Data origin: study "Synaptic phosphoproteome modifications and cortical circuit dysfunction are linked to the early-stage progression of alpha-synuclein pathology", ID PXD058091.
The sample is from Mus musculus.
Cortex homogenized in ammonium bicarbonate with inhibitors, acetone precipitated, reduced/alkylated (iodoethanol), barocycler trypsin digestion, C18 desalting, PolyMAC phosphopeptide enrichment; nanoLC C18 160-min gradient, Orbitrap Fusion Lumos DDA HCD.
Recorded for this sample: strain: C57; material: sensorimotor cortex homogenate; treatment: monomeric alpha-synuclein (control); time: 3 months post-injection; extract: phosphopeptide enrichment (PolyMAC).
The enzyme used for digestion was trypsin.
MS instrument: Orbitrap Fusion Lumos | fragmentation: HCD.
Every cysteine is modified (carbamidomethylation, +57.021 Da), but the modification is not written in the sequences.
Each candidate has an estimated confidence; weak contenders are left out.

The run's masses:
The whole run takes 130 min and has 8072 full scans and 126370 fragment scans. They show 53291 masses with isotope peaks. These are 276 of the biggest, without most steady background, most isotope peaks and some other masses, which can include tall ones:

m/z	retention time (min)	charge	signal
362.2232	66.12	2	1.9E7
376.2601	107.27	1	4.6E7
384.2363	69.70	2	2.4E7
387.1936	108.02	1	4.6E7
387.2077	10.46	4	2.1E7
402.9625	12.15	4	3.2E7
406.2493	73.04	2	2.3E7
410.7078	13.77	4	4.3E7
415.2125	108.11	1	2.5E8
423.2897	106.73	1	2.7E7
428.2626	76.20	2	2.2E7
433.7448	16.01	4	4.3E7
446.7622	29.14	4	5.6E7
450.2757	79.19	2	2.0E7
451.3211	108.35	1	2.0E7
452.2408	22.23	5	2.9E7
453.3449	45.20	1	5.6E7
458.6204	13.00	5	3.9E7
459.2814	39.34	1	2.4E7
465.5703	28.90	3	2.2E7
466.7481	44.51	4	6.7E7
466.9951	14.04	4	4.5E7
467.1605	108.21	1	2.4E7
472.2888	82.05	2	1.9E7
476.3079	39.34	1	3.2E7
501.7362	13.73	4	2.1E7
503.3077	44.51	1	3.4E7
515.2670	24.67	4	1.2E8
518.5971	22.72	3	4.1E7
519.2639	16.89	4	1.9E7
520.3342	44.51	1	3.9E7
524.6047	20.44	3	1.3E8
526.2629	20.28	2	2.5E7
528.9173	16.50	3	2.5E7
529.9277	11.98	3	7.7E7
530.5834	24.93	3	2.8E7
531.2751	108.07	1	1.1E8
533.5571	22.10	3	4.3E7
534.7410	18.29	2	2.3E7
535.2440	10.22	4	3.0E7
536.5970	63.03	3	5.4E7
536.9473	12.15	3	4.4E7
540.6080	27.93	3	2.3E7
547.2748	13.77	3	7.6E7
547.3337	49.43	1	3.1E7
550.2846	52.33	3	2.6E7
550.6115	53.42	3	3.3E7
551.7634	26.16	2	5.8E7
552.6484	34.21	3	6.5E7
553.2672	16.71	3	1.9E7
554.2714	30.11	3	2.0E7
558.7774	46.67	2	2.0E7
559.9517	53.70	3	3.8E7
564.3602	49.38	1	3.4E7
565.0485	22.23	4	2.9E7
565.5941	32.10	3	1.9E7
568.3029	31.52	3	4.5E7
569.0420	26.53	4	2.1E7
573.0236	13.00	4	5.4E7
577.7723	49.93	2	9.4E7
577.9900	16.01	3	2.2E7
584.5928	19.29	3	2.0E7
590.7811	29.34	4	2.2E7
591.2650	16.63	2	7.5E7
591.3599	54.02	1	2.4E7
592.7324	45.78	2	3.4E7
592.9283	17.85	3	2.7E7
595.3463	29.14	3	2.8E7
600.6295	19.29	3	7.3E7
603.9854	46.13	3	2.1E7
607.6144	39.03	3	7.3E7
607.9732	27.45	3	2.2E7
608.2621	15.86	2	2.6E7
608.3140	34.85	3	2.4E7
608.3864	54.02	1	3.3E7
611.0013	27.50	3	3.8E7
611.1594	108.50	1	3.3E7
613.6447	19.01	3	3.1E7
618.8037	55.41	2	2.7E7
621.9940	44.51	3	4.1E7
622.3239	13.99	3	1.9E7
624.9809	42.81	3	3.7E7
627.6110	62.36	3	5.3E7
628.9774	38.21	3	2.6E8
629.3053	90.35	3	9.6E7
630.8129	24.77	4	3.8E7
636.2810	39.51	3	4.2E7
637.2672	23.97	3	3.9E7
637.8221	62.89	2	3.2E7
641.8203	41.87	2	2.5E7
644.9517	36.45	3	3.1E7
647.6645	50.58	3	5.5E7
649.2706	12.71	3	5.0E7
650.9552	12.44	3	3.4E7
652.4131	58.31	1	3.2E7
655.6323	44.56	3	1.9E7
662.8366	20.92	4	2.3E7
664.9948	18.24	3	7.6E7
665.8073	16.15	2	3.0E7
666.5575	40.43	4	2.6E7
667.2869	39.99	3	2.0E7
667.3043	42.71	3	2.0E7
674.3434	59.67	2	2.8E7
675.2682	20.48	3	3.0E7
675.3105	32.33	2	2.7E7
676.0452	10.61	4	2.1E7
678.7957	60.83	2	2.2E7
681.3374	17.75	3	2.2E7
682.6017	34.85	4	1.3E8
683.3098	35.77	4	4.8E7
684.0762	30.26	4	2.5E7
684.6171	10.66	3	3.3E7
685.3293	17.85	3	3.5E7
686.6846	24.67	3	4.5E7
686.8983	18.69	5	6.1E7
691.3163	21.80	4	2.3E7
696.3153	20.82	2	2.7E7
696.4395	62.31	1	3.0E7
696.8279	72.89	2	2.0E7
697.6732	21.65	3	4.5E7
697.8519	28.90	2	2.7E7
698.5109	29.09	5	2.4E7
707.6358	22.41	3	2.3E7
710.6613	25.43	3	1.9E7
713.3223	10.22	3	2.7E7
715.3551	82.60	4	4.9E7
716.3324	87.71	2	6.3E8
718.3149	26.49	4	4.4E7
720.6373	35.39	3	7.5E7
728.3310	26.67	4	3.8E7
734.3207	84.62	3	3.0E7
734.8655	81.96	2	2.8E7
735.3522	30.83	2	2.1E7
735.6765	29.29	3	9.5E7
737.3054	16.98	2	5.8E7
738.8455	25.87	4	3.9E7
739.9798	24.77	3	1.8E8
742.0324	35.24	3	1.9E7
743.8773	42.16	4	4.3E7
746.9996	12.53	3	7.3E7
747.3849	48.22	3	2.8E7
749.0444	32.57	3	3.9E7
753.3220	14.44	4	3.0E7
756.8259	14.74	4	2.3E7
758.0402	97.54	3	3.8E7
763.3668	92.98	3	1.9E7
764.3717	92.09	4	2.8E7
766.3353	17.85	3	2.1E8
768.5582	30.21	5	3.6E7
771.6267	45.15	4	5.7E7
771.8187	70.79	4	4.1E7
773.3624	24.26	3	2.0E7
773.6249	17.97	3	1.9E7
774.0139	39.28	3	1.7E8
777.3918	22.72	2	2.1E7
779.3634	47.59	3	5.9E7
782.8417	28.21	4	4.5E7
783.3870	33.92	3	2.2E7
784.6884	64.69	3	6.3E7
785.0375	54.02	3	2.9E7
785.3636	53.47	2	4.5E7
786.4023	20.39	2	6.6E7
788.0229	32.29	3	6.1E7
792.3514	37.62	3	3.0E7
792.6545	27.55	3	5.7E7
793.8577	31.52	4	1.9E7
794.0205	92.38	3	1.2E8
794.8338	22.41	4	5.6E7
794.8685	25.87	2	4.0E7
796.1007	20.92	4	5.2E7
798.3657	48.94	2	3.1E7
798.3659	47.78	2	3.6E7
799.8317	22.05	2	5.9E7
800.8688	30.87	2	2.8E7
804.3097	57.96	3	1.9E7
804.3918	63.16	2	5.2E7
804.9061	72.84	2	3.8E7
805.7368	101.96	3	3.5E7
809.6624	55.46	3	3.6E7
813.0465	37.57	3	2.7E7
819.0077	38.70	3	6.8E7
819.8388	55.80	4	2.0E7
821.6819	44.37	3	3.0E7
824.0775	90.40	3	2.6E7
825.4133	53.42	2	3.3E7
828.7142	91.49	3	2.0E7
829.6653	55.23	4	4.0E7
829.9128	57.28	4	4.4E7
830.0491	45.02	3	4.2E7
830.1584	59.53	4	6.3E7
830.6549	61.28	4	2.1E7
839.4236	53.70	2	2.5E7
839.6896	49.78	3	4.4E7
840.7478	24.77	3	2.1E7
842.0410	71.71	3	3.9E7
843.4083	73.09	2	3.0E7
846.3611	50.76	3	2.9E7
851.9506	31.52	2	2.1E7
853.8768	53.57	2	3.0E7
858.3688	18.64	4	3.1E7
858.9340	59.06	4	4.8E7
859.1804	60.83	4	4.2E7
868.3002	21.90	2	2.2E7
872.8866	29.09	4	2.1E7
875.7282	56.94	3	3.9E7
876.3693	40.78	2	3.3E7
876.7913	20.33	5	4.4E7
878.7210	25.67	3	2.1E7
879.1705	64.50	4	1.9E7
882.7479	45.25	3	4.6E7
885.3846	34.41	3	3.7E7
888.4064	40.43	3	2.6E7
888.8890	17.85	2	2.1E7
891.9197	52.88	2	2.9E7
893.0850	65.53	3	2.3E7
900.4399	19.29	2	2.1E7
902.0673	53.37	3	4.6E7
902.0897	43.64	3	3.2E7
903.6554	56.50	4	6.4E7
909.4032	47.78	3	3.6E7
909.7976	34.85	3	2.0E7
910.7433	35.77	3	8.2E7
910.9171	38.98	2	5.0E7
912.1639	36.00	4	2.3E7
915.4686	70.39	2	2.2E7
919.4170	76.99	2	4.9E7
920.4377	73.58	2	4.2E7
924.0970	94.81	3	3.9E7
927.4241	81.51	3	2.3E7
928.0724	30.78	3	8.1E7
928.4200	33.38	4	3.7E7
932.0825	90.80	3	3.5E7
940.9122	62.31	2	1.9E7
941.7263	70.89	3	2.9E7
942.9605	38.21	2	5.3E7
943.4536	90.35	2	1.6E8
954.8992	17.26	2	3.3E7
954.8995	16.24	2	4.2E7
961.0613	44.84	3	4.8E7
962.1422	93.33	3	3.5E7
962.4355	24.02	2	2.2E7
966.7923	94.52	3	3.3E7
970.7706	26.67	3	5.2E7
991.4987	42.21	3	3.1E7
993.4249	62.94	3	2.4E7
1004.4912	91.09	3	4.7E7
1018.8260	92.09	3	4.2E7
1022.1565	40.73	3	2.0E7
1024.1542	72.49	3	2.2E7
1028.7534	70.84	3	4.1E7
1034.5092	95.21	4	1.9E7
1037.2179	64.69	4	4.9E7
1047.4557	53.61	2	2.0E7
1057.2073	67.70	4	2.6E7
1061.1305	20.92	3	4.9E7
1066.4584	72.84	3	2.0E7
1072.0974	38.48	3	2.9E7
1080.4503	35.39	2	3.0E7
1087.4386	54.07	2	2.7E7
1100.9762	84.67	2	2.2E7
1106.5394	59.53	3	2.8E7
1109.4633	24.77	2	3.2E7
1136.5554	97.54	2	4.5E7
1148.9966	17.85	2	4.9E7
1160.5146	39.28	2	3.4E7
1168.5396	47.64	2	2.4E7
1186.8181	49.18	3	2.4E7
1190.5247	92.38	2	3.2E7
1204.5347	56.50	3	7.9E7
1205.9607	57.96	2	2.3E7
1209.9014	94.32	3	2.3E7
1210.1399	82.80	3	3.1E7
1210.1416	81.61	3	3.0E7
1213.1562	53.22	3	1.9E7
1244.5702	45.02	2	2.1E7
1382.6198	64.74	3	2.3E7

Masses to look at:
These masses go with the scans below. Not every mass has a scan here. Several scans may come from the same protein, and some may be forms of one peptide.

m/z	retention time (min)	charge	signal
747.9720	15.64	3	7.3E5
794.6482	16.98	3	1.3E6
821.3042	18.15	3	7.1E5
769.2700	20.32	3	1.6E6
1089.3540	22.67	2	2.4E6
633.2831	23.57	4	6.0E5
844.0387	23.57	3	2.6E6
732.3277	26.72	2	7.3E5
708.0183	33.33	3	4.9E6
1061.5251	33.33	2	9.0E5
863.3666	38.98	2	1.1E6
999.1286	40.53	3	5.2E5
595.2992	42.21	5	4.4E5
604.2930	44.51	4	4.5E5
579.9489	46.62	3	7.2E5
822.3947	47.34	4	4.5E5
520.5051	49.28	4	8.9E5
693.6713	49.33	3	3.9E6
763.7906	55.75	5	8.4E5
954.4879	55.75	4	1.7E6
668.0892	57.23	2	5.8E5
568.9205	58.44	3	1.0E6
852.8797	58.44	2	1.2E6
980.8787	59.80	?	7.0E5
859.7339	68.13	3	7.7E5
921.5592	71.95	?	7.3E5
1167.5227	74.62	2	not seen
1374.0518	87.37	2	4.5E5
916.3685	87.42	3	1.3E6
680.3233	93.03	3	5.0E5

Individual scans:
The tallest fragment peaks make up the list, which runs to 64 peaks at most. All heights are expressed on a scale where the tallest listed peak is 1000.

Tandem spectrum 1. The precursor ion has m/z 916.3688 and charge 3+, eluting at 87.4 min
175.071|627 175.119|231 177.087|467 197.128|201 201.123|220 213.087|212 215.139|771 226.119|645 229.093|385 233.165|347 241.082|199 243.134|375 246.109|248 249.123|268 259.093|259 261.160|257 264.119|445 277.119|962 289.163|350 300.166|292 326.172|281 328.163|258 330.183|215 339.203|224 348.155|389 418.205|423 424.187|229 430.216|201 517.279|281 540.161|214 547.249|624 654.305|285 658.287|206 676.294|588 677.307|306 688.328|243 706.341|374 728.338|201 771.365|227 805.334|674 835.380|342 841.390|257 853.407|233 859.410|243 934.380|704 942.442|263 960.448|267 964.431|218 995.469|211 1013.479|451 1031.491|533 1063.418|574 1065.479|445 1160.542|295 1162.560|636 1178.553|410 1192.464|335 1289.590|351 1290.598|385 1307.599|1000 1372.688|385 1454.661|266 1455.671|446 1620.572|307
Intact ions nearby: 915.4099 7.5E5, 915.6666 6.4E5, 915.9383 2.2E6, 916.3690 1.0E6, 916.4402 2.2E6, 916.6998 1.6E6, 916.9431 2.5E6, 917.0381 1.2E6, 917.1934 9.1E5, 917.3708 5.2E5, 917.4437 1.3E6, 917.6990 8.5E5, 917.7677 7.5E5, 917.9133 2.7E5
Best candidate: GGNVFEALIQDDS(+79.97)EEEEEEEENR - high, 99%
Interpreted peaks: y1 at 175.119; b3 at 229.093; y2 at 289.163; a4 at 300.166; b4 at 328.163; internal-FEA at 348.155; y3 at 418.205; y4 at 547.249; b7-NH3 at 658.287; y5 at 676.294; b8-NH3 at 771.365; y6 at 805.334; y7 at 934.380; y8 at 1063.418; y9 at 1192.464; y13-H3PO4 at 1620.572
Further peaks fit a co-eluting peptide: ELTEEKETAFEFLSSA (2+), giving y2 at 177.087; b2 at 243.134; y3 at 264.119; b7 at 859.410; b8 at 960.448; b9 at 1031.491; b10 at 1178.553; b11 at 1307.599

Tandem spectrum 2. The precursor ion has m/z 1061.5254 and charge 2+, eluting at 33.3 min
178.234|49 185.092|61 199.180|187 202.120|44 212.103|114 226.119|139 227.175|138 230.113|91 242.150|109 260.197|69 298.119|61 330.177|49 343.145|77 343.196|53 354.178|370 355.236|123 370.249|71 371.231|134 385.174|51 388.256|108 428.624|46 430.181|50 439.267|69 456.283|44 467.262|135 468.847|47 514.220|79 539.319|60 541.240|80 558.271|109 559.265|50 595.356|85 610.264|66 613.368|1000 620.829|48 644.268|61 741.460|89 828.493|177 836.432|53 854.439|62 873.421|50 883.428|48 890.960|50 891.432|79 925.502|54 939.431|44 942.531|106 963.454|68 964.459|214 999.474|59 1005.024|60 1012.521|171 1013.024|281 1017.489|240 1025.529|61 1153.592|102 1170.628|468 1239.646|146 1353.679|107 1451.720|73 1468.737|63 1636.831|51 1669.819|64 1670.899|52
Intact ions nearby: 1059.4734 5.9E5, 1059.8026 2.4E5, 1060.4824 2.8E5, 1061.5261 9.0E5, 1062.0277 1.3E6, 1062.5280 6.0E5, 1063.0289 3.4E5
Best candidate: LLQTTNNS(+79.97)PMNSKPQQIK - fairly high, 95%
Interpreted peaks: a2 at 199.180; internal-QT-CO at 202.120; internal-QT-H2O at 212.103; internal-PQ at 226.119; b2 at 227.175; internal-QT at 230.113; internal-LQ at 242.150; y2 at 260.197; internal-NSK at 330.177; internal-PMN at 343.145; internal-LQT at 343.196; internal-PQQ at 354.178; b3 at 355.236; y3-NH3 at 371.231; y3 at 388.256; b4 at 456.283; internal-PQQI at 467.262; b5-H2O at 539.319; internal-PMNSK at 558.271; y5 at 613.368; y6 at 741.460; y7 at 828.493; b8-H3PO4 at 854.439; y8-NH3 at 925.502; y16-H2O(2+) at 939.431; y8 at 942.531; y10-NH3 at 1153.592; y10 at 1170.628; y11-H3PO4 at 1239.646; y15-H3PO4 at 1669.819

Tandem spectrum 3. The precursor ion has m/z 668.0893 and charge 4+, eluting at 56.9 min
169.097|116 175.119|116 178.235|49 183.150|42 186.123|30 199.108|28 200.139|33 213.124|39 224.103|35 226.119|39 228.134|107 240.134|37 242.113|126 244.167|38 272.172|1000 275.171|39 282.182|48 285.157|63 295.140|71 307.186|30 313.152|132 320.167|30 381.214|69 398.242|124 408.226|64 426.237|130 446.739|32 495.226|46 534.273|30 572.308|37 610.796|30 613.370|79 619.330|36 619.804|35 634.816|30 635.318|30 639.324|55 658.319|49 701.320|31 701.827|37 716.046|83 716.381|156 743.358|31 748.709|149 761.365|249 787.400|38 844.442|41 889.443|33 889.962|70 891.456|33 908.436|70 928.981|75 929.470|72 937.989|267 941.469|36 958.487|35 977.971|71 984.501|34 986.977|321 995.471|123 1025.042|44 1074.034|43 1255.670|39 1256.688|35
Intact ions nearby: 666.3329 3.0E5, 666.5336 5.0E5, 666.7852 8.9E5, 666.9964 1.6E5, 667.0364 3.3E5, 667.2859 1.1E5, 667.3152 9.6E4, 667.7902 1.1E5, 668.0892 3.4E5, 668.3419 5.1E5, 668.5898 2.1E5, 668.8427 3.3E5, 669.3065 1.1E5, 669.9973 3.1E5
Best candidate: SGPALPPEGTLARS(+79.97)PSIDSIQKDPR - low, 55%; alternatively SGPALPPEGTLARSPS(+79.97)IDSIQKDPR - very low, 20%; alternatively SGPALPPEGT(+79.97)LARSPSIDSIQKDPR - very low, 10%
Interpreted peaks (first sequence): y1 at 175.119; b3-H2O at 224.103; internal-GPA at 226.119; b3 at 242.113; y2 at 272.172; internal-PAL at 282.182; a4 at 285.157; b4-H2O at 295.140; b4 at 313.152; y8(3+) at 320.167; a5 at 398.242; b5-H2O at 408.226; b5 at 426.237; y11-H2O(2+) at 619.330; y20(3+) at 748.709; b10-H2O at 889.443; y8-NH3 at 941.469; y8 at 958.487; y19-H3PO4(2+) at 1025.042; y19(2+) at 1074.034; y11 at 1255.670

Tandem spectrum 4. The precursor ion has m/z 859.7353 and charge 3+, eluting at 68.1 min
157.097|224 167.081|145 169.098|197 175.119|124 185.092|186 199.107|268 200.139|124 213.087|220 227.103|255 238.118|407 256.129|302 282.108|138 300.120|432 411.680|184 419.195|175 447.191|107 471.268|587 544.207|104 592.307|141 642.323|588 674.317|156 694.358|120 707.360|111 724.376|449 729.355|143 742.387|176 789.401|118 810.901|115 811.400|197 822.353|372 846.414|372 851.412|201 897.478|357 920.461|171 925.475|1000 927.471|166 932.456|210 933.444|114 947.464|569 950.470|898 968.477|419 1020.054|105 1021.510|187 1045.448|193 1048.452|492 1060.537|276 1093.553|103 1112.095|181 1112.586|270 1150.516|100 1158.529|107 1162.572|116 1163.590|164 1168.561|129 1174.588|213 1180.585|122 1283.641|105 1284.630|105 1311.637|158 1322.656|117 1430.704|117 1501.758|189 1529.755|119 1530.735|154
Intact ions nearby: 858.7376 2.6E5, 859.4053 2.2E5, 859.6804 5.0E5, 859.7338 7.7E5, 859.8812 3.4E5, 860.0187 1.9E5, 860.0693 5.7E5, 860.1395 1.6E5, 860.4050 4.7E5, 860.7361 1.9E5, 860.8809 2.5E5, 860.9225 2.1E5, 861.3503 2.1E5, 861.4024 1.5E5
Best candidate: SRSPVDSPVPASMFAPEPSS(+79.97)PGAAR - medium, 80%; alternatively SRSPVDSPVPASMFAPEPS(+79.97)SPGAAR - very low, 10%
Interpreted peaks (first sequence): internal-SP-CO at 157.097; internal-SP-H2O at 167.081; internal-PA at 169.098; y1 at 175.119; internal-SP at 185.092; internal-PE-CO at 199.107; internal-PE at 227.103; internal-PAS-H2O at 238.118; internal-PAS at 256.129; internal-DSP-H2O at 282.108; internal-DSP at 300.120; y8(2+) at 411.680; y5 at 471.268; b6 at 642.323; y8-H3PO4 at 724.376; b7 at 729.355; y8 at 822.353; a9 at 897.478; b9 at 925.475; y10-H3PO4 at 950.470; y11-H3PO4 at 1021.510; b20-NH3(2+) at 1045.448; y10 at 1048.452; y23-H2O(2+) at 1158.529; a13 at 1283.641; b13 at 1311.637; a15 at 1501.758; b15 at 1529.755

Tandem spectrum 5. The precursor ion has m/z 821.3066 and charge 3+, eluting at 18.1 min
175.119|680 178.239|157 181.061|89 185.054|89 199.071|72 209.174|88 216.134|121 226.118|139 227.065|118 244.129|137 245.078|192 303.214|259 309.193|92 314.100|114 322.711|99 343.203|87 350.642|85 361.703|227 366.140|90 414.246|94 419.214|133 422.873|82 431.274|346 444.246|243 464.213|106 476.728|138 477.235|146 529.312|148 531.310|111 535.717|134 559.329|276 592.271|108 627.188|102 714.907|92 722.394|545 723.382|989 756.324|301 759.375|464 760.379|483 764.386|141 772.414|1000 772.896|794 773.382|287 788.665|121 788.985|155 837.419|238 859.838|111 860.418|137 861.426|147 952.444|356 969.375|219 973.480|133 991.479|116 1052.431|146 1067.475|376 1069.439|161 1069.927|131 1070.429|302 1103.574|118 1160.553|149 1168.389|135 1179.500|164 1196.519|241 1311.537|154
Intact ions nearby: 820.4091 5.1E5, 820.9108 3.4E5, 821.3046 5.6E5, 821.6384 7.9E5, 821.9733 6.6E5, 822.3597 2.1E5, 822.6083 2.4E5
Best candidate: KSLDS(+79.97)DES(+79.97)EDEDDDYQQKR - fairly high, 95%
Interpreted peaks: y1 at 175.119; b2 at 216.134; y2 at 303.214; y5(2+) at 361.703; y3-NH3 at 414.246; y6(2+) at 419.214; y3 at 431.274; b4 at 444.246; y7(2+) at 476.728; y4 at 559.329; y5 at 722.394; y6 at 837.419; y7 at 952.444; y8 at 1067.475; y9-NH3 at 1179.500; y9 at 1196.519; y10 at 1311.537

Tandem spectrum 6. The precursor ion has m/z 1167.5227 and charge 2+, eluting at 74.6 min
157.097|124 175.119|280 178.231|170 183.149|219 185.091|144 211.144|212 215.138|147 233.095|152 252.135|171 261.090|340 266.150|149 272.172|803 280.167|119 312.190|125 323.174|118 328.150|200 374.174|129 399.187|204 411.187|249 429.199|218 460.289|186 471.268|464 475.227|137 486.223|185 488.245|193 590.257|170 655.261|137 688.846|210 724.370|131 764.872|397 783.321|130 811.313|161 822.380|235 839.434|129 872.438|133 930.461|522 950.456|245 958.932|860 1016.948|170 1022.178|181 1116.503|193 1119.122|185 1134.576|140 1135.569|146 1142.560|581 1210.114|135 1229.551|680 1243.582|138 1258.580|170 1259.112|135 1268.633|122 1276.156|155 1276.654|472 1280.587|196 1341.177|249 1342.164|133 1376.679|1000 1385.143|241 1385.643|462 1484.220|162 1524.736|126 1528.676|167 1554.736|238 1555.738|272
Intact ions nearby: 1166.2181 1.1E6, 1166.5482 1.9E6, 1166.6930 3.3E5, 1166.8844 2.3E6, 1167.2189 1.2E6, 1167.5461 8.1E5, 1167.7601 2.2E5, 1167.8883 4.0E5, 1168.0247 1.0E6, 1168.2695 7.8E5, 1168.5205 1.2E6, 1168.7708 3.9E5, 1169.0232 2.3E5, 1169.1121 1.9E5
Best candidate: SPVDSPVPASMFAPEPSS(+79.97)PGAAR - medium, 65%; alternatively SPVDSPVPASMFAPEPS(+79.97)SPGAAR - very low, 20%
Interpreted peaks (first sequence): a2 at 157.097; y1 at 175.119; b2 at 185.091; b3-H2O at 266.150; b4 at 399.187; y5 at 471.268; b5 at 486.223; y8-H3PO4 at 724.370; y20-H2O(2+) at 1016.948; y16-H3PO4 at 1554.736; y16-H3PO4 isotope at 1555.738

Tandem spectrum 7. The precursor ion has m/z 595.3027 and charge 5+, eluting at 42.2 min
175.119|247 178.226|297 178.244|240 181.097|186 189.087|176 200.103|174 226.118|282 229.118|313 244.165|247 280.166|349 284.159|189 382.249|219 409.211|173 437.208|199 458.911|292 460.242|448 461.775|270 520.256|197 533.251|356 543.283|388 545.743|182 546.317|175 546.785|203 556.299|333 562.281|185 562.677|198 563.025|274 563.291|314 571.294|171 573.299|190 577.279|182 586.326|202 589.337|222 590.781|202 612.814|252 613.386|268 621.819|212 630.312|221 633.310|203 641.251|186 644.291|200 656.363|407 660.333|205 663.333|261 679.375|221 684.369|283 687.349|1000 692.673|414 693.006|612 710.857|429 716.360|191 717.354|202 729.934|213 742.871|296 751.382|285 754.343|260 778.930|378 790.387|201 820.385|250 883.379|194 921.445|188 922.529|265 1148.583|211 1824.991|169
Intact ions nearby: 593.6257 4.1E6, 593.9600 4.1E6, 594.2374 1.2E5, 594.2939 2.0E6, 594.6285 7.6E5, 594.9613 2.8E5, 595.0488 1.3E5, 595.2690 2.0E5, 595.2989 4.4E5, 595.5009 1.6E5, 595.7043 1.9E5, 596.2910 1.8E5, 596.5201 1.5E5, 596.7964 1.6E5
Best candidate: T(+79.97)PALSPQRPLTTQQPQSGTLKEPDSSK - medium, 70%; alternatively TPALS(+79.97)PQRPLTTQQPQSGTLKEPDSSK - very low, 20%
Interpreted peaks (first sequence): b2-H3PO4 at 181.097; y5 at 533.251; b10-H2O(2+) at 562.281; b10(2+) at 571.294; b11-H2O(2+) at 612.814; b11(2+) at 621.819; y12-NH3(2+) at 630.312; y6-H2O at 644.291; b12-H2O(2+) at 663.333; y13(2+) at 687.349; y14-NH3(2+) at 742.871; y14(2+) at 751.382; y7 at 790.387; y11 at 1148.583

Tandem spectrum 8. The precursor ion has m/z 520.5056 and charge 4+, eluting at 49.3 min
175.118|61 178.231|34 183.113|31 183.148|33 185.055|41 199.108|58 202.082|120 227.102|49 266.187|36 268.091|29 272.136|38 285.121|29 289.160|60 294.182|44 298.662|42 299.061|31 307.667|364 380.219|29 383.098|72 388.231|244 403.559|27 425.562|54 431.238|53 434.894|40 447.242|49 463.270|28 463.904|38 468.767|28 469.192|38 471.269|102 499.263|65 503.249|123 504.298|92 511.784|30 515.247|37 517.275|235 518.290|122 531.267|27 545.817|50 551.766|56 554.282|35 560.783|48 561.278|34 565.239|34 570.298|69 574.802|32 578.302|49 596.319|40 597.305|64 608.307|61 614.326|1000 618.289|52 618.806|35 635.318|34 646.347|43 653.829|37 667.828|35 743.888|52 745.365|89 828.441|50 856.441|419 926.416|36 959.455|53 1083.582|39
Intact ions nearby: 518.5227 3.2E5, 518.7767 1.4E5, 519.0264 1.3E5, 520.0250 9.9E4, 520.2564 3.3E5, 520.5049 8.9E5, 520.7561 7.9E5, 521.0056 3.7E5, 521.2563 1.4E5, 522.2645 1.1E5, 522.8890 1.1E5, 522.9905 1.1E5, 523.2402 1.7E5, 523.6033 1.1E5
Best candidate: SNT(+79.97)PIKVDGKDVMPEVNR - high, 98%
Interpreted peaks: y1 at 175.118; b2-NH3 at 185.055; internal-PE-CO at 199.108; b2 at 202.082; internal-PE at 227.102; y2-NH3 at 272.136; b3-H3PO4 at 285.121; y2 at 289.160; y5-H2O(2+) at 298.662; y5(2+) at 307.667; b3 at 383.098; y3 at 388.231; y4-H2O at 499.263; b10-H3PO4(2+) at 511.784; y4 at 517.275; b10-H2O(2+) at 551.766; b10(2+) at 560.783; y5-H2O at 596.319; y5-NH3 at 597.305; y5 at 614.326; b11(2+) at 618.289; b12(2+) at 667.828; y13(2+) at 743.888; y6 at 745.365; y8 at 959.455

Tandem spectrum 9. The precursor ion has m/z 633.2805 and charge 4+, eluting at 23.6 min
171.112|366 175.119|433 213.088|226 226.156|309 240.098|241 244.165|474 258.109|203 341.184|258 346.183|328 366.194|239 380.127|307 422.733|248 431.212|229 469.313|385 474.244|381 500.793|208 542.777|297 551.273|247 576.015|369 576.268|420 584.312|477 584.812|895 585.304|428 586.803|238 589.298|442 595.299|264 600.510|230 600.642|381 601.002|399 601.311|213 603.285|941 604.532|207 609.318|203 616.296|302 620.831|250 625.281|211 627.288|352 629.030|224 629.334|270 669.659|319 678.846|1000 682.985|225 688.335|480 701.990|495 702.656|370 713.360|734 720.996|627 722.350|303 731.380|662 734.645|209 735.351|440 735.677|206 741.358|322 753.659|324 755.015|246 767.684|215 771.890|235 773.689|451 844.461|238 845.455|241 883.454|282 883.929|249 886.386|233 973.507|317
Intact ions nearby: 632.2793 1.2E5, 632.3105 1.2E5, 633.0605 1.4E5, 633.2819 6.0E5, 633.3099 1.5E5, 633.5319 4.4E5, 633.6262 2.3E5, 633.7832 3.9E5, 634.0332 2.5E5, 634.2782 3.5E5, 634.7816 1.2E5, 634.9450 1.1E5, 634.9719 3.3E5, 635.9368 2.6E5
Best candidate: LGTGGGGS(+79.97)PDKS(+79.97)PSAQELKEQGNR - fairly high, 85%; alternatively LGT(+79.97)GGGGSPDKS(+79.97)PSAQELKEQGNR - very low, 5%
Interpreted peaks (first sequence): b2 at 171.112; y1 at 175.119; a3 at 244.165; internal-PDK at 341.184; y3 at 346.183; y6(2+) at 366.194; y7(2+) at 422.733; y4 at 474.244; y9-NH3(2+) at 542.777; y10(2+) at 586.803; y5 at 603.285; y12(2+) at 678.846; y6 at 731.380; y20(3+) at 734.645; y21(3+) at 753.659; y7 at 844.461; y16-H3PO4(2+) at 883.454; y8 at 973.507

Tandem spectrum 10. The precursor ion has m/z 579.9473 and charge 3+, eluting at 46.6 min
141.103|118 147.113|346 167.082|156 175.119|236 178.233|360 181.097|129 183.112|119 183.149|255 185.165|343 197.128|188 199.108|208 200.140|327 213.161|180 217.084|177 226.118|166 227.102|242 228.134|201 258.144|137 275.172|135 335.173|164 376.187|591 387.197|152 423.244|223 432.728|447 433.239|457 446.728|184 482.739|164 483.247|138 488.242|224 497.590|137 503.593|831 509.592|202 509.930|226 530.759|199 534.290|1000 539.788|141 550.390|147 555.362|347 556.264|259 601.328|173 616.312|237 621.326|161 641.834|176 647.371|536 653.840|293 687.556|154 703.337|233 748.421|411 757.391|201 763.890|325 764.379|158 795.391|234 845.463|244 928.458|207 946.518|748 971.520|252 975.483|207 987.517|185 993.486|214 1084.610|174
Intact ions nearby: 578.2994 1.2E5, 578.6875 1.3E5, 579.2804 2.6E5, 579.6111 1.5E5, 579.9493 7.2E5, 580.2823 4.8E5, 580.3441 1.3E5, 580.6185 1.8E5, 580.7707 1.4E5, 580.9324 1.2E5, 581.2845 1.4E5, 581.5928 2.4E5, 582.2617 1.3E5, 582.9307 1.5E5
Best candidate: IPESELGS(+79.97)PTLTSAQK - fairly high, 95%
Interpreted peaks: y1 at 147.113; a2 at 183.149; y2-NH3 at 258.144; y2 at 275.172; y8(2+) at 423.244; y4 at 433.239; y5 at 534.290; b5 at 556.264; y6 at 647.371; y7 at 748.421; y15-H3PO4(2+) at 763.890; b8-H3PO4 at 795.391; y8 at 845.463; y10-H3PO4 at 971.520; b10-H3PO4 at 993.486; y11-H3PO4 at 1084.610

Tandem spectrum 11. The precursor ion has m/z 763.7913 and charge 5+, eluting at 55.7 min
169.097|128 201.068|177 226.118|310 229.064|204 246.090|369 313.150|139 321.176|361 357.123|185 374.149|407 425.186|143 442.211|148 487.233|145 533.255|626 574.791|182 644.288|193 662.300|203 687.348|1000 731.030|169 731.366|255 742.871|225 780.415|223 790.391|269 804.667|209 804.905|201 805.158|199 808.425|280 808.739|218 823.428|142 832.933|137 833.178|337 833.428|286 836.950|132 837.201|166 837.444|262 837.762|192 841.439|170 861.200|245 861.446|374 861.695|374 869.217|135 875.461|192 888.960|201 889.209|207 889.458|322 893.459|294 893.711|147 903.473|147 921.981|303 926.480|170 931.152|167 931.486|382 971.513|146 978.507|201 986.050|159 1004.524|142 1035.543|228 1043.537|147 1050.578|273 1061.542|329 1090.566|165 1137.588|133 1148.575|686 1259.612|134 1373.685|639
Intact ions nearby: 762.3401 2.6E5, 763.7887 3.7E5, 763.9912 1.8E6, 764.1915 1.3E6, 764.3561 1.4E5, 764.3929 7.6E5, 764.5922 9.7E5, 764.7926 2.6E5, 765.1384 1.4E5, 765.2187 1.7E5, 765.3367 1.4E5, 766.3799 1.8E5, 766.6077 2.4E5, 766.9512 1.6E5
Best candidate: MNQLLS(+79.97)RTPALSPQRPLTTQQPQSGTLKEPDSSK - fairly high, 85%
Interpreted peaks: internal-PA at 169.097; internal-PQ at 226.118; b2-NH3 at 229.064; b2 at 246.090; internal-SPQ at 313.150; y3 at 321.176; b3-NH3 at 357.123; b3 at 374.149; b4 at 487.233; y5 at 533.255; y11(2+) at 574.791; y6-H2O at 644.288; y6 at 662.300; y13(2+) at 687.348; y14-NH3(2+) at 742.871; y7 at 790.391; y22(3+) at 808.425; y8 at 903.473; b8-H3PO4 at 926.480; y26(3+) at 931.152; y26(3+) isotope at 931.486; y9 at 1004.524; y10-H2O at 1043.537; y10 at 1061.542; y20-H2O(2+) at 1090.566; y11 at 1148.575; y12-NH3 at 1259.612; y13 at 1373.685

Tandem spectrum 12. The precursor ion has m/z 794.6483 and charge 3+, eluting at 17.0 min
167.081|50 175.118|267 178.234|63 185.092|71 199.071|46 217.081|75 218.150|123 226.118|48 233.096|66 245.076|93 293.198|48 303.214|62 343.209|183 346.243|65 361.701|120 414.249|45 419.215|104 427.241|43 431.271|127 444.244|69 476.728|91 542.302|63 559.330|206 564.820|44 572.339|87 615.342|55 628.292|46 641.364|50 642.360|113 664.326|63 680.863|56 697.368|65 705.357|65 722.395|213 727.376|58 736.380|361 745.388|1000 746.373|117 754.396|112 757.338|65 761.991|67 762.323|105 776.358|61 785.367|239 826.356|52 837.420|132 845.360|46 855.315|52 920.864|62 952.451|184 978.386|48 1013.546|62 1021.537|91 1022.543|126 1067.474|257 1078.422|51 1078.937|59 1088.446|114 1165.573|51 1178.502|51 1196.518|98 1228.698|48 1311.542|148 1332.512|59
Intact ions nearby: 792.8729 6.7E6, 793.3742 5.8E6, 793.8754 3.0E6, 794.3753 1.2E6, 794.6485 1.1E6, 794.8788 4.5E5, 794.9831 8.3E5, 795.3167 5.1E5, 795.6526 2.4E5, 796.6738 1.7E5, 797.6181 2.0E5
Compared with scan 5, this peptide measures about 79.97 Da lighter. Shared peaks include scan 5's y5(2+), y6, y6(2+), y7, y7(2+), y8, y9 and y10.
Best candidate: KSLDS(+79.97)DESEDEDDDYQQKR - fairly high, 95%
Interpreted peaks: y1 at 175.118; internal-ES-H2O at 199.071; internal-ES at 217.081; internal-DE at 245.076; y2 at 303.214; y5(2+) at 361.701; y3-NH3 at 414.249; y6(2+) at 419.215; y3 at 431.271; b4 at 444.244; y7(2+) at 476.728; y4-NH3 at 542.302; y4 at 559.330; b6-H3PO4 at 628.292; y5 at 722.395; b7-H3PO4 at 757.338; precursor-H3PO4(3+) at 761.991; precursor-H3PO4(3+) isotope at 762.323; y6 at 837.420; b7 at 855.315; y15-H3PO4(2+) at 920.864; y7 at 952.451; y8 at 1067.474; y18-H3PO4(2+) at 1078.422; b10-H3PO4 at 1088.446; y9-H2O at 1178.502; y9 at 1196.518; y10 at 1311.542; b12-H3PO4 at 1332.512

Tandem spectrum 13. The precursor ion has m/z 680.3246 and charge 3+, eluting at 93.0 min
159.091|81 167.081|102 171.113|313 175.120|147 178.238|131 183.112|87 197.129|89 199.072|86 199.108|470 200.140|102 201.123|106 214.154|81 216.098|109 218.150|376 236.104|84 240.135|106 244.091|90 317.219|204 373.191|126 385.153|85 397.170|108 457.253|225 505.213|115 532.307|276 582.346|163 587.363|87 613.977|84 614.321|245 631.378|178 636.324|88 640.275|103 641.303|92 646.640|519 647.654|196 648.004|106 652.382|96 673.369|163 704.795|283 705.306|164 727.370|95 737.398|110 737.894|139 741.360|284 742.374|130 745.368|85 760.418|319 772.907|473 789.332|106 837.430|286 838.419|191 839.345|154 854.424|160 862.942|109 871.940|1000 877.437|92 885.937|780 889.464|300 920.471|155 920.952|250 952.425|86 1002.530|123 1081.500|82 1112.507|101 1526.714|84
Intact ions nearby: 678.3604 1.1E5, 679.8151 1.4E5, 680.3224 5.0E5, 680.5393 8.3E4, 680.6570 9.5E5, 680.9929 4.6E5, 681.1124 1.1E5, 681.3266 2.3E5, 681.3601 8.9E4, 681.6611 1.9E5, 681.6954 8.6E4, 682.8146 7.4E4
Best candidate: TPS(+79.97)EAERWLEEVSQVAK - high, 99%
Interpreted peaks: imm W at 159.091; a2 at 171.113; b2 at 199.108; y2-H2O at 200.140; y2-NH3 at 201.123; internal-SQ at 216.098; y2 at 218.150; y3 at 317.219; b4-H3PO4 at 397.170; y5 at 532.307; y6 at 631.378; b10(2+) at 640.275; y16(3+) at 646.640; b11(2+) at 704.795; y12(2+) at 737.398; y12(2+) isotope at 737.894; y7 at 760.418; y13(2+) at 772.907; b13-NH3(2+) at 789.332; y14(2+) at 837.430; y15-H3PO4(2+) at 871.940; y8 at 889.464; y16-H3PO4(2+) at 920.471

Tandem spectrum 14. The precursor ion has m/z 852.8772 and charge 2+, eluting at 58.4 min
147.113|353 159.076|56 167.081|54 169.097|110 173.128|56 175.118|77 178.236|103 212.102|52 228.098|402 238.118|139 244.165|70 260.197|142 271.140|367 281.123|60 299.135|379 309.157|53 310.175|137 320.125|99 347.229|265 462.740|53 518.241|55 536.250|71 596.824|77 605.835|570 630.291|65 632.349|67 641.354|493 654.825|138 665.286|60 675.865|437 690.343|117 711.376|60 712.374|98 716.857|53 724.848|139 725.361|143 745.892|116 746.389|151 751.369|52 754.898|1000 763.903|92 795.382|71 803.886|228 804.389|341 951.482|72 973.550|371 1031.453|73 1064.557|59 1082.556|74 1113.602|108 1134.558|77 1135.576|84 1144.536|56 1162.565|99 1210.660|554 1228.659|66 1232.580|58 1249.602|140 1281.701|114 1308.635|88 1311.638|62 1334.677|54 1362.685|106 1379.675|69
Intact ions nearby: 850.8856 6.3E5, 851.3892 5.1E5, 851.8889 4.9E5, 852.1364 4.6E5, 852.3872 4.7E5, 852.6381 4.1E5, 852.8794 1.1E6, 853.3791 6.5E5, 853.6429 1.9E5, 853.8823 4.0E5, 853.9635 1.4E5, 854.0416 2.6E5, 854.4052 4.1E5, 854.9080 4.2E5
Best candidate: SAS(+79.97)APAS(+79.97)PREMISLK - fairly high, 95%
Interpreted peaks: y1 at 147.113; b2 at 159.076; internal-AP at 169.097; b3-H3PO4 at 228.098; y2 at 260.197; b4-H3PO4 at 299.135; y3 at 347.229; y11-H3PO4(2+) at 605.835; y12-H3PO4(2+) at 641.354; y11(2+) at 654.825; y12(2+) at 690.343; y13-H3PO4(2+) at 724.848; precursor-H3PO4(2+) at 803.886; precursor-H3PO4(2+) isotope at 804.389; y8 at 973.550; y10-H3PO4 at 1113.602; y11-H3PO4 at 1210.660; y12-H3PO4 at 1281.701; y11 at 1308.635; y12 at 1379.675

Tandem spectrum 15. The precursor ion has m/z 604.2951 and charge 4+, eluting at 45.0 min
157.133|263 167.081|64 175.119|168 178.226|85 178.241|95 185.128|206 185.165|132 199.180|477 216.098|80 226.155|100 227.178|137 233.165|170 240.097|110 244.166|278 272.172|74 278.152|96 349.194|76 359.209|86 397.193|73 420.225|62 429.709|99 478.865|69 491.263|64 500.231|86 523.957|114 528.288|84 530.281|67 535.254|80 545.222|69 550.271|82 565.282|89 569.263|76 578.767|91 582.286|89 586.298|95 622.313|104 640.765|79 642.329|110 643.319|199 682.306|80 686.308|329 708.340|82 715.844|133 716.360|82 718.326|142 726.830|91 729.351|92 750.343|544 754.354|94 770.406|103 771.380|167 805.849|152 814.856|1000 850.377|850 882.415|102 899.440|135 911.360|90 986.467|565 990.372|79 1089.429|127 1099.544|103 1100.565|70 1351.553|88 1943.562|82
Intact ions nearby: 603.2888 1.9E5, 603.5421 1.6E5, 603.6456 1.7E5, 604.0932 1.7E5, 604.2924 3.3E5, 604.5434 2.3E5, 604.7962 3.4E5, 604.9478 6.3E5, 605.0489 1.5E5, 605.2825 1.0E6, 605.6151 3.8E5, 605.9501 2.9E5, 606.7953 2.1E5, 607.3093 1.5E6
Best candidate: IIVNSHS(+79.97)PASSAAISQQDFHPK - medium, 70%; alternatively IIVNS(+79.97)HSPASSAAISQQDFHPK - very low, 15%
Interpreted peaks (first sequence): a2 at 199.180; y2-H2O at 226.155; b2 at 227.178; y2 at 244.166; b9(2+) at 500.231; y4 at 528.288; y9(2+) at 550.271; b11-NH3(2+) at 578.767; y5 at 643.319; y13(2+) at 708.340; y6-NH3 at 754.354; y6 at 771.380; y7-NH3 at 882.415; y7 at 899.440; y8 at 986.467; y9 at 1099.544

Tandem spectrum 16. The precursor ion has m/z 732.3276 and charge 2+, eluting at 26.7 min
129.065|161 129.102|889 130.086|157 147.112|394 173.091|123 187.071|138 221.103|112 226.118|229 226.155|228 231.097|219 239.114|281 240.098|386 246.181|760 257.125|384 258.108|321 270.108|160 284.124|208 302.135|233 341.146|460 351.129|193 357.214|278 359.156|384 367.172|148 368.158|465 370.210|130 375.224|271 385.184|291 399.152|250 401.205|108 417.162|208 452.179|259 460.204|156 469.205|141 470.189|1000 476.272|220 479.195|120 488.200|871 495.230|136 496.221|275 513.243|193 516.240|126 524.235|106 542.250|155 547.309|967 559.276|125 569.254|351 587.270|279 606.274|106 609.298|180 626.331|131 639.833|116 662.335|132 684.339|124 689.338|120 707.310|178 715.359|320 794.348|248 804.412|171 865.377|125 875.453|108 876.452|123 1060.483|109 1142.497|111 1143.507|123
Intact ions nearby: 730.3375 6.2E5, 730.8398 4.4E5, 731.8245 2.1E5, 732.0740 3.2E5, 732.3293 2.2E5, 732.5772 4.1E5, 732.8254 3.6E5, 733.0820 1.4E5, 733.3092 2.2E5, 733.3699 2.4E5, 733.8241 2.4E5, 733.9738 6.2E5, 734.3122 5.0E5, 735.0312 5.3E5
Best candidate: no confident match

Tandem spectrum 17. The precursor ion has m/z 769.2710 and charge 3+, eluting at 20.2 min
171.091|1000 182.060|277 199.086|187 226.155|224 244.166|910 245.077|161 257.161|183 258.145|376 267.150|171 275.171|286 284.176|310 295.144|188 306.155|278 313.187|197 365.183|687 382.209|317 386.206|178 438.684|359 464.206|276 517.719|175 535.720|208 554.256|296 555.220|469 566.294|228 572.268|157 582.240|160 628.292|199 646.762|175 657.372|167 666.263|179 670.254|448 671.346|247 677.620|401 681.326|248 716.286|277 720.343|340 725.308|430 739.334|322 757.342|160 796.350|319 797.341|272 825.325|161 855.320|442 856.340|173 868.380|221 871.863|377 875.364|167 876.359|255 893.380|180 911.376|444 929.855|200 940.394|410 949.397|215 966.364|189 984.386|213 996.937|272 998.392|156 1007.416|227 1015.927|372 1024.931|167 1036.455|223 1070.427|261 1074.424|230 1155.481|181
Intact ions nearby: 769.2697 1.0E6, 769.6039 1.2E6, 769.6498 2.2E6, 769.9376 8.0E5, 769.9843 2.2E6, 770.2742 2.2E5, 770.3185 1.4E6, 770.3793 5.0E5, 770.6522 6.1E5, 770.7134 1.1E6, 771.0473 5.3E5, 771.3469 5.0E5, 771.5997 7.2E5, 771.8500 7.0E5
Best candidate: KSLDS(+79.97)DES(+79.97)EDEDDDYQQK - low, 50%; alternatively KS(+79.97)LDSDES(+79.97)EDEDDDYQQK - low, 40%
Interpreted peaks (first sequence): y2-H2O at 257.161; y2-NH3 at 258.145; y2 at 275.171; y3-NH3 at 386.206; y4 at 566.294; b6-H3PO4 at 628.292; y5 at 681.326; b7-H3PO4 at 757.342; y6 at 796.350; b7 at 855.320; y7 at 911.376

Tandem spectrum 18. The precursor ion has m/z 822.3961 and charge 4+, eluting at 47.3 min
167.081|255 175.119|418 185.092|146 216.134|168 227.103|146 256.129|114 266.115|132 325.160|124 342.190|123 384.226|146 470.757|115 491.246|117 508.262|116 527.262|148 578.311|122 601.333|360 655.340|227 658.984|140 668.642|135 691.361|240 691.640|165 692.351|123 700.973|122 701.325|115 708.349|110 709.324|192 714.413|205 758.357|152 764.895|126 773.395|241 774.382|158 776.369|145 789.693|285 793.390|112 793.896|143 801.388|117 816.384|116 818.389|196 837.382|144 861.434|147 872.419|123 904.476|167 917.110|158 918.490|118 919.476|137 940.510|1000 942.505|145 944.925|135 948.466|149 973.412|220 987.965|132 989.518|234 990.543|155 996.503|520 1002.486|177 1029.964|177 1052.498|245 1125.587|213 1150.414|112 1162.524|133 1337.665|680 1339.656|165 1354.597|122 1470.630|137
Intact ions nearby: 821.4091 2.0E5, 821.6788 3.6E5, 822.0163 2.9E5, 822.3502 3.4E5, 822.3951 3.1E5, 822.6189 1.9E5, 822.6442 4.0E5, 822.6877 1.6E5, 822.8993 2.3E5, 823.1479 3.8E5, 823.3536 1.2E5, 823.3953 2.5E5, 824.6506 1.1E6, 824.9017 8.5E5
Best candidate: QGRPS(+79.97)PTSPVKPSS(+79.97)PASKPDGQPELPLTDR - very low, 20%; alternatively QGRPSPTS(+79.97)PVKPSS(+79.97)PASKPDGQPELPLTDR - very low, 15%; alternatively QGRPS(+79.97)PTS(+79.97)PVKPSSPASKPDGQPELPLTDR - very low, 15%; alternatively QGRPS(+79.97)PTSPVKPS(+79.97)SPASKPDGQPELPLTDR - very low, 10%
Interpreted peaks (first sequence): y1 at 175.119; internal-PAS at 256.129; b3-NH3 at 325.160; b3 at 342.190; internal-PASK at 384.226; y8(2+) at 470.757; b5-H3PO4 at 508.262; y5 at 601.333; y18(3+) at 658.984; y6 at 714.413; b8-H3PO4 at 793.390; y8 at 940.510; y18(2+) at 987.965; b10-H3PO4 at 989.518; y10 at 1125.587; y12 at 1337.665

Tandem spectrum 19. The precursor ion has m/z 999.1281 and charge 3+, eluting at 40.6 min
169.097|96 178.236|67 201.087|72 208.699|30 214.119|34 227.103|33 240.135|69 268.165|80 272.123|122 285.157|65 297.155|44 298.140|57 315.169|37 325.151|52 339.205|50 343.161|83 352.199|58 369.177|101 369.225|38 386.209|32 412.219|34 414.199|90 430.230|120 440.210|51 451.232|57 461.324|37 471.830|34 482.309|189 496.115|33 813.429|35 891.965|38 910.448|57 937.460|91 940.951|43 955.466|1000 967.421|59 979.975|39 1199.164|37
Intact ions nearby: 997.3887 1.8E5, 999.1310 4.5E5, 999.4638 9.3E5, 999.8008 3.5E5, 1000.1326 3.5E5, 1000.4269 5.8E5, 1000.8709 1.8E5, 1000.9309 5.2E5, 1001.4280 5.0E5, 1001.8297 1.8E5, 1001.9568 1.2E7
Best candidate: AEAAAAPAVAPGPAQPGHVS(+79.97)PTPATTS(+79.97)PGEK - very low, 35%; alternatively AEAAAAPAVAPGPAQPGHVSPT(+79.97)PATTS(+79.97)PGEK - very low, 10%
Interpreted peaks (first sequence): internal-AP at 169.097; b2 at 201.087; internal-AAA at 214.119; internal-AAP at 240.135; internal-PAV at 268.165; b3 at 272.123; internal-AAAA at 285.157; internal-PAQ at 297.155; y3-H2O at 315.169; b4-H2O at 325.151; internal-APAV at 339.205; b4 at 343.161; y4-H2O at 412.219; b5 at 414.199; y4 at 430.230; internal-PGPAQ at 451.232; y9 at 967.421

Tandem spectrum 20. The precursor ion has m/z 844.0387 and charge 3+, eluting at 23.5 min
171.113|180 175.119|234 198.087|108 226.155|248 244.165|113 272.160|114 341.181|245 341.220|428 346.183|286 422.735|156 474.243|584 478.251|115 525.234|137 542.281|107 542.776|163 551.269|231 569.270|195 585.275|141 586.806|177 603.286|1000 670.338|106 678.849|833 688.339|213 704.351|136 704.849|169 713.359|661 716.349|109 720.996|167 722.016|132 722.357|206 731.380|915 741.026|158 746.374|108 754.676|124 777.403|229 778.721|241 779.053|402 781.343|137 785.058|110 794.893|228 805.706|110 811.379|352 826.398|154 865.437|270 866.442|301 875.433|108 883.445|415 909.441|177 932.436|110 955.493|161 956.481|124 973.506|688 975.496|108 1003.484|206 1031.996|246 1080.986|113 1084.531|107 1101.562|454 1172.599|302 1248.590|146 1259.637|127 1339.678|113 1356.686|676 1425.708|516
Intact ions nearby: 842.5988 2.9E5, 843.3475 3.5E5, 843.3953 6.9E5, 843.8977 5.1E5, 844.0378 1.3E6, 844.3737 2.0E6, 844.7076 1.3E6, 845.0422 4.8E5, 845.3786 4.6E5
Same neutral mass as scan 9, in a different charge state and at about the same time. Recurring here: that scan's y3, y4, y5, y6, y7(2+), y8, y10(2+) and y12(2+).
Best candidate: LGTGGGGS(+79.97)PDKS(+79.97)PSAQELKEQGNR - high, 99%
Interpreted peaks: b2 at 171.113; y1 at 175.119; a3 at 244.165; b3 at 272.160; internal-PDK at 341.181; y3 at 346.183; y7(2+) at 422.735; y4 at 474.243; y8-H2O(2+) at 478.251; y9-H2O(2+) at 542.281; y9-NH3(2+) at 542.776; b8-H3PO4 at 569.270; y5-H2O at 585.275; y10(2+) at 586.806; y5 at 603.286; y12-NH3(2+) at 670.338; y12(2+) at 678.849; y6 at 731.380; y14-H3PO4(2+) at 777.403; b10-H3PO4 at 781.343; precursor-H3PO4(3+) at 811.379; y14(2+) at 826.398; y16-H3PO4(2+) at 883.445; b11-H3PO4 at 909.441; y16(2+) at 932.436; y8-H2O at 955.493; y8-NH3 at 956.481; y8 at 973.506; y21-H3PO4(2+) at 1080.986; y9-NH3 at 1084.531; y9 at 1101.562; y10 at 1172.599; y11 at 1259.637; y12 at 1356.686; y13-H3PO4 at 1425.708

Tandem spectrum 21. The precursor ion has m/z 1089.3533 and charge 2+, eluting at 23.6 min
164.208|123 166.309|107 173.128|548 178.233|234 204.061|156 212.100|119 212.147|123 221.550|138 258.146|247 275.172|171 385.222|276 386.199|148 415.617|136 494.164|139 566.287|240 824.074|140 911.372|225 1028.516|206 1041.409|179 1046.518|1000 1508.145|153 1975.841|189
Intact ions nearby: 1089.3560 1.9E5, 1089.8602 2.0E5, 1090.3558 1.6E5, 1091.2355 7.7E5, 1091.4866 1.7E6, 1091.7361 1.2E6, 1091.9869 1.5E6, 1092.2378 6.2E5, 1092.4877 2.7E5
Best candidate: SLDS(+79.97)DES(+79.97)EDEDDDYQQK - very low, 35%; alternatively S(+79.97)LDSDES(+79.97)EDEDDDYQQK - very low, 15%; alternatively S(+79.97)LDS(+79.97)DESEDEDDDYQQK - very low, 10%
Interpreted peaks (first sequence): a2 at 173.128; y2-NH3 at 258.146; y2 at 275.172; y3-H2O at 385.222; y3-NH3 at 386.199; y4 at 566.287; y7 at 911.372

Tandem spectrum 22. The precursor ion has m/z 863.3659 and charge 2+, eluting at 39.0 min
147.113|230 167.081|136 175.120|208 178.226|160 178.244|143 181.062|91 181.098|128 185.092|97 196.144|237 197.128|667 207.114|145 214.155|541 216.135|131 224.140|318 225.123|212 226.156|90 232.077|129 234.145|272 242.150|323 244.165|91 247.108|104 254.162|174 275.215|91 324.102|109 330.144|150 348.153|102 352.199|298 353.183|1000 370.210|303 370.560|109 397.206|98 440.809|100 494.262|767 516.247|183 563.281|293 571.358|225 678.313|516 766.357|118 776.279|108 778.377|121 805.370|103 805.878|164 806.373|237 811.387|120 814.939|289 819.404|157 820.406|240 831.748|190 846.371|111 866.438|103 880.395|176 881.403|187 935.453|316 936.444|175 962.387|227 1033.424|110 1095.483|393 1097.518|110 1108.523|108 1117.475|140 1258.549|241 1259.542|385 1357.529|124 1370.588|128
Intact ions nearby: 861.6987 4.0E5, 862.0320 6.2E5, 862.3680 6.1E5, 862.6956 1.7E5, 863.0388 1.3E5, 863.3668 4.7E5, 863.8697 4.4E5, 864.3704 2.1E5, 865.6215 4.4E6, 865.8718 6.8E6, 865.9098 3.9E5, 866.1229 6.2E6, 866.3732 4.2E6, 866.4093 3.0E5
Best candidate: QLQYCASVDS(+79.97)PYSK - high, 99%
Interpreted peaks: y1 at 147.113; a2 at 214.155; y2-H2O at 216.135; b2-H2O at 224.140; b2-NH3 at 225.123; internal-CA at 232.077; y2 at 234.145; b2 at 242.150; internal-YC at 324.102; internal-PYS-H2O at 330.144; internal-PYS at 348.153; b3-H2O at 352.199; b3-NH3 at 353.183; b3 at 370.210; y3 at 397.206; y4 at 494.262; b4-NH3 at 516.247; y5-H3PO4 at 563.281; y6-H3PO4 at 678.313; y6 at 776.279; y9-H3PO4 at 935.453; y8 at 962.387; y9 at 1033.424; y10-H3PO4 at 1095.483; y11-H3PO4 at 1258.549

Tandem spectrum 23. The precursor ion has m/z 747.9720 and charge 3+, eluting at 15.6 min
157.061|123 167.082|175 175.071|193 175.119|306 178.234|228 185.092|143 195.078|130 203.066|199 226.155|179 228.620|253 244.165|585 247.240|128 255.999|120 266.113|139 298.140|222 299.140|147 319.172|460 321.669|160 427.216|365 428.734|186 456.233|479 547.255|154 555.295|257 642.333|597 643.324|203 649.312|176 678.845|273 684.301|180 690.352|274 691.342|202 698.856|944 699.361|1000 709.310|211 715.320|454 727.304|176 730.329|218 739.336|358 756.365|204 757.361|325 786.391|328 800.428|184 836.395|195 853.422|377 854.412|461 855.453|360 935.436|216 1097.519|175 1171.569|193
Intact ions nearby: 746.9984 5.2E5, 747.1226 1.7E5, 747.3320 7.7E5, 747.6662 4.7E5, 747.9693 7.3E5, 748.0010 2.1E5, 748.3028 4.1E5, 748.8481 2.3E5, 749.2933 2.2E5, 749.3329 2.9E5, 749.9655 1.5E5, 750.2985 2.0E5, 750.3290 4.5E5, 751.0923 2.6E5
Best candidate: DSLSTHTS(+79.97)PSQS(+79.97)PNSVHGSR isolated at M+1 - very low, 20%; alternatively DSLS(+79.97)THTS(+79.97)PSQSPNSVHGSR isolated at M+1 - very low, 10%; alternatively DSLS(+79.97)THTSPSQS(+79.97)PNSVHGSR isolated at M+1 - very low, 10%; alternatively DSLSTHTSPS(+79.97)QS(+79.97)PNSVHGSR isolated at M+1 - very low, 5%
Interpreted peaks (first sequence): a2 at 175.071; y1 at 175.119; b2 at 203.066; y4(2+) at 228.620; b3-H2O at 298.140; y3 at 319.172; y6(2+) at 321.669; y8(2+) at 427.216; y4 at 456.233; y5 at 555.295; y6 at 642.333; y7-NH3 at 739.336; y7 at 756.365; y8-NH3 at 836.395; y8 at 853.422

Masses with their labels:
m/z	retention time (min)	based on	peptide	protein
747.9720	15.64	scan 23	DSLSTHTS(+79.97)PSQS(+79.97)PNSVHGSR isolated at M+1 (only a guess)	Rbsn, if the peptide is right
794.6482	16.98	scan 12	KSLDS(+79.97)DESEDEDDDYQQKR	Pdap1
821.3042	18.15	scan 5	KSLDS(+79.97)DES(+79.97)EDEDDDYQQKR	Pdap1
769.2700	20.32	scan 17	KSLDS(+79.97)DES(+79.97)EDEDDDYQQK (site uncertain)	Pdap1
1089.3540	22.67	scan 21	SLDS(+79.97)DES(+79.97)EDEDDDYQQK (only a guess)	Pdap1, if the peptide is right
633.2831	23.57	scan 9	LGTGGGGS(+79.97)PDKS(+79.97)PSAQELKEQGNR (site uncertain)	Stub1
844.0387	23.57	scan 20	LGTGGGGS(+79.97)PDKS(+79.97)PSAQELKEQGNR	Stub1
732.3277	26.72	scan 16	no label	-
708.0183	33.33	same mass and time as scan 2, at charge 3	LLQTTNNS(+79.97)PMNSKPQQIK	Gtpbp1
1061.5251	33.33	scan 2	LLQTTNNS(+79.97)PMNSKPQQIK	Gtpbp1
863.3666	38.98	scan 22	QLQYCASVDS(+79.97)PYSK	Ctnnd2
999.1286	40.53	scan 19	AEAAAAPAVAPGPAQPGHVS(+79.97)PTPATTS(+79.97)PGEK (only a guess)	Numbl, if the peptide is right
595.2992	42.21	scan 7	T(+79.97)PALSPQRPLTTQQPQSGTLKEPDSSK (site uncertain)	Syn2
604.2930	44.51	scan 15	IIVNSHS(+79.97)PASSAAISQQDFHPK (site uncertain)	Usp24
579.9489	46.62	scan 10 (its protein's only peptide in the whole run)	IPESELGS(+79.97)PTLTSAQK	Tanc2 (rests on one peptide)
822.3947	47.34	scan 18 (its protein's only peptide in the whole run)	QGRPS(+79.97)PTSPVKPSS(+79.97)PASKPDGQPELPLTDR (only a guess)	Rapgef1, if the peptide is right (rests on one peptide)
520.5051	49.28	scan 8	SNT(+79.97)PIKVDGKDVMPEVNR	Gpi
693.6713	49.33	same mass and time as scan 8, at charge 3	SNT(+79.97)PIKVDGKDVMPEVNR	Gpi
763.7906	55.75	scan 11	MNQLLS(+79.97)RTPALSPQRPLTTQQPQSGTLKEPDSSK	Syn2
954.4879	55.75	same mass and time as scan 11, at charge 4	MNQLLS(+79.97)RTPALSPQRPLTTQQPQSGTLKEPDSSK	Syn2
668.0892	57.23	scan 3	SGPALPPEGTLARS(+79.97)PSIDSIQKDPR (site uncertain)	Ctnnd2
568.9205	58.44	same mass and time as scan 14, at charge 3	SAS(+79.97)APAS(+79.97)PREMISLK	Ctnnd2
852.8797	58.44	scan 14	SAS(+79.97)APAS(+79.97)PREMISLK	Ctnnd2
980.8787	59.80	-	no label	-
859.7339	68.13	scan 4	SRSPVDSPVPASMFAPEPSS(+79.97)PGAAR (site uncertain)	Gtpbp1
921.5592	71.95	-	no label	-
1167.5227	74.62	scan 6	SPVDSPVPASMFAPEPSS(+79.97)PGAAR (site uncertain)	Gtpbp1
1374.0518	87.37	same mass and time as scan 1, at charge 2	GGNVFEALIQDDS(+79.97)EEEEEEEENR	Abcf1
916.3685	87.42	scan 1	GGNVFEALIQDDS(+79.97)EEEEEEEENR	Abcf1
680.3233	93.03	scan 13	TPS(+79.97)EAERWLEEVSQVAK	Numbl

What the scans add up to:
- Scans 2, 4 and 6: 3 peptides of GTP-binding protein 1 (Gtpbp1, O08582). These scans cover residues 6-30 and 573-590 of its 668 residues.
- Scans 3, 14 and 22: 3 peptides of Catenin delta-2 (Ctnnd2, O35927). These scans cover residues 502-540 and 1092-1106 of its 1247 residues.
- Scans 5, 12 and 17: 2 peptides of 28 kDa heat- and acid-stable phosphoprotein (Pdap1, Q3UHX2). These scans cover residues 56-74 of its 181 residues. Scan 21 may belong here too.
- Scans 7 and 11: 2 peptides of Synapsin-2 (Syn2, Q64332). These scans cover residues 415-448 of its 586 residues.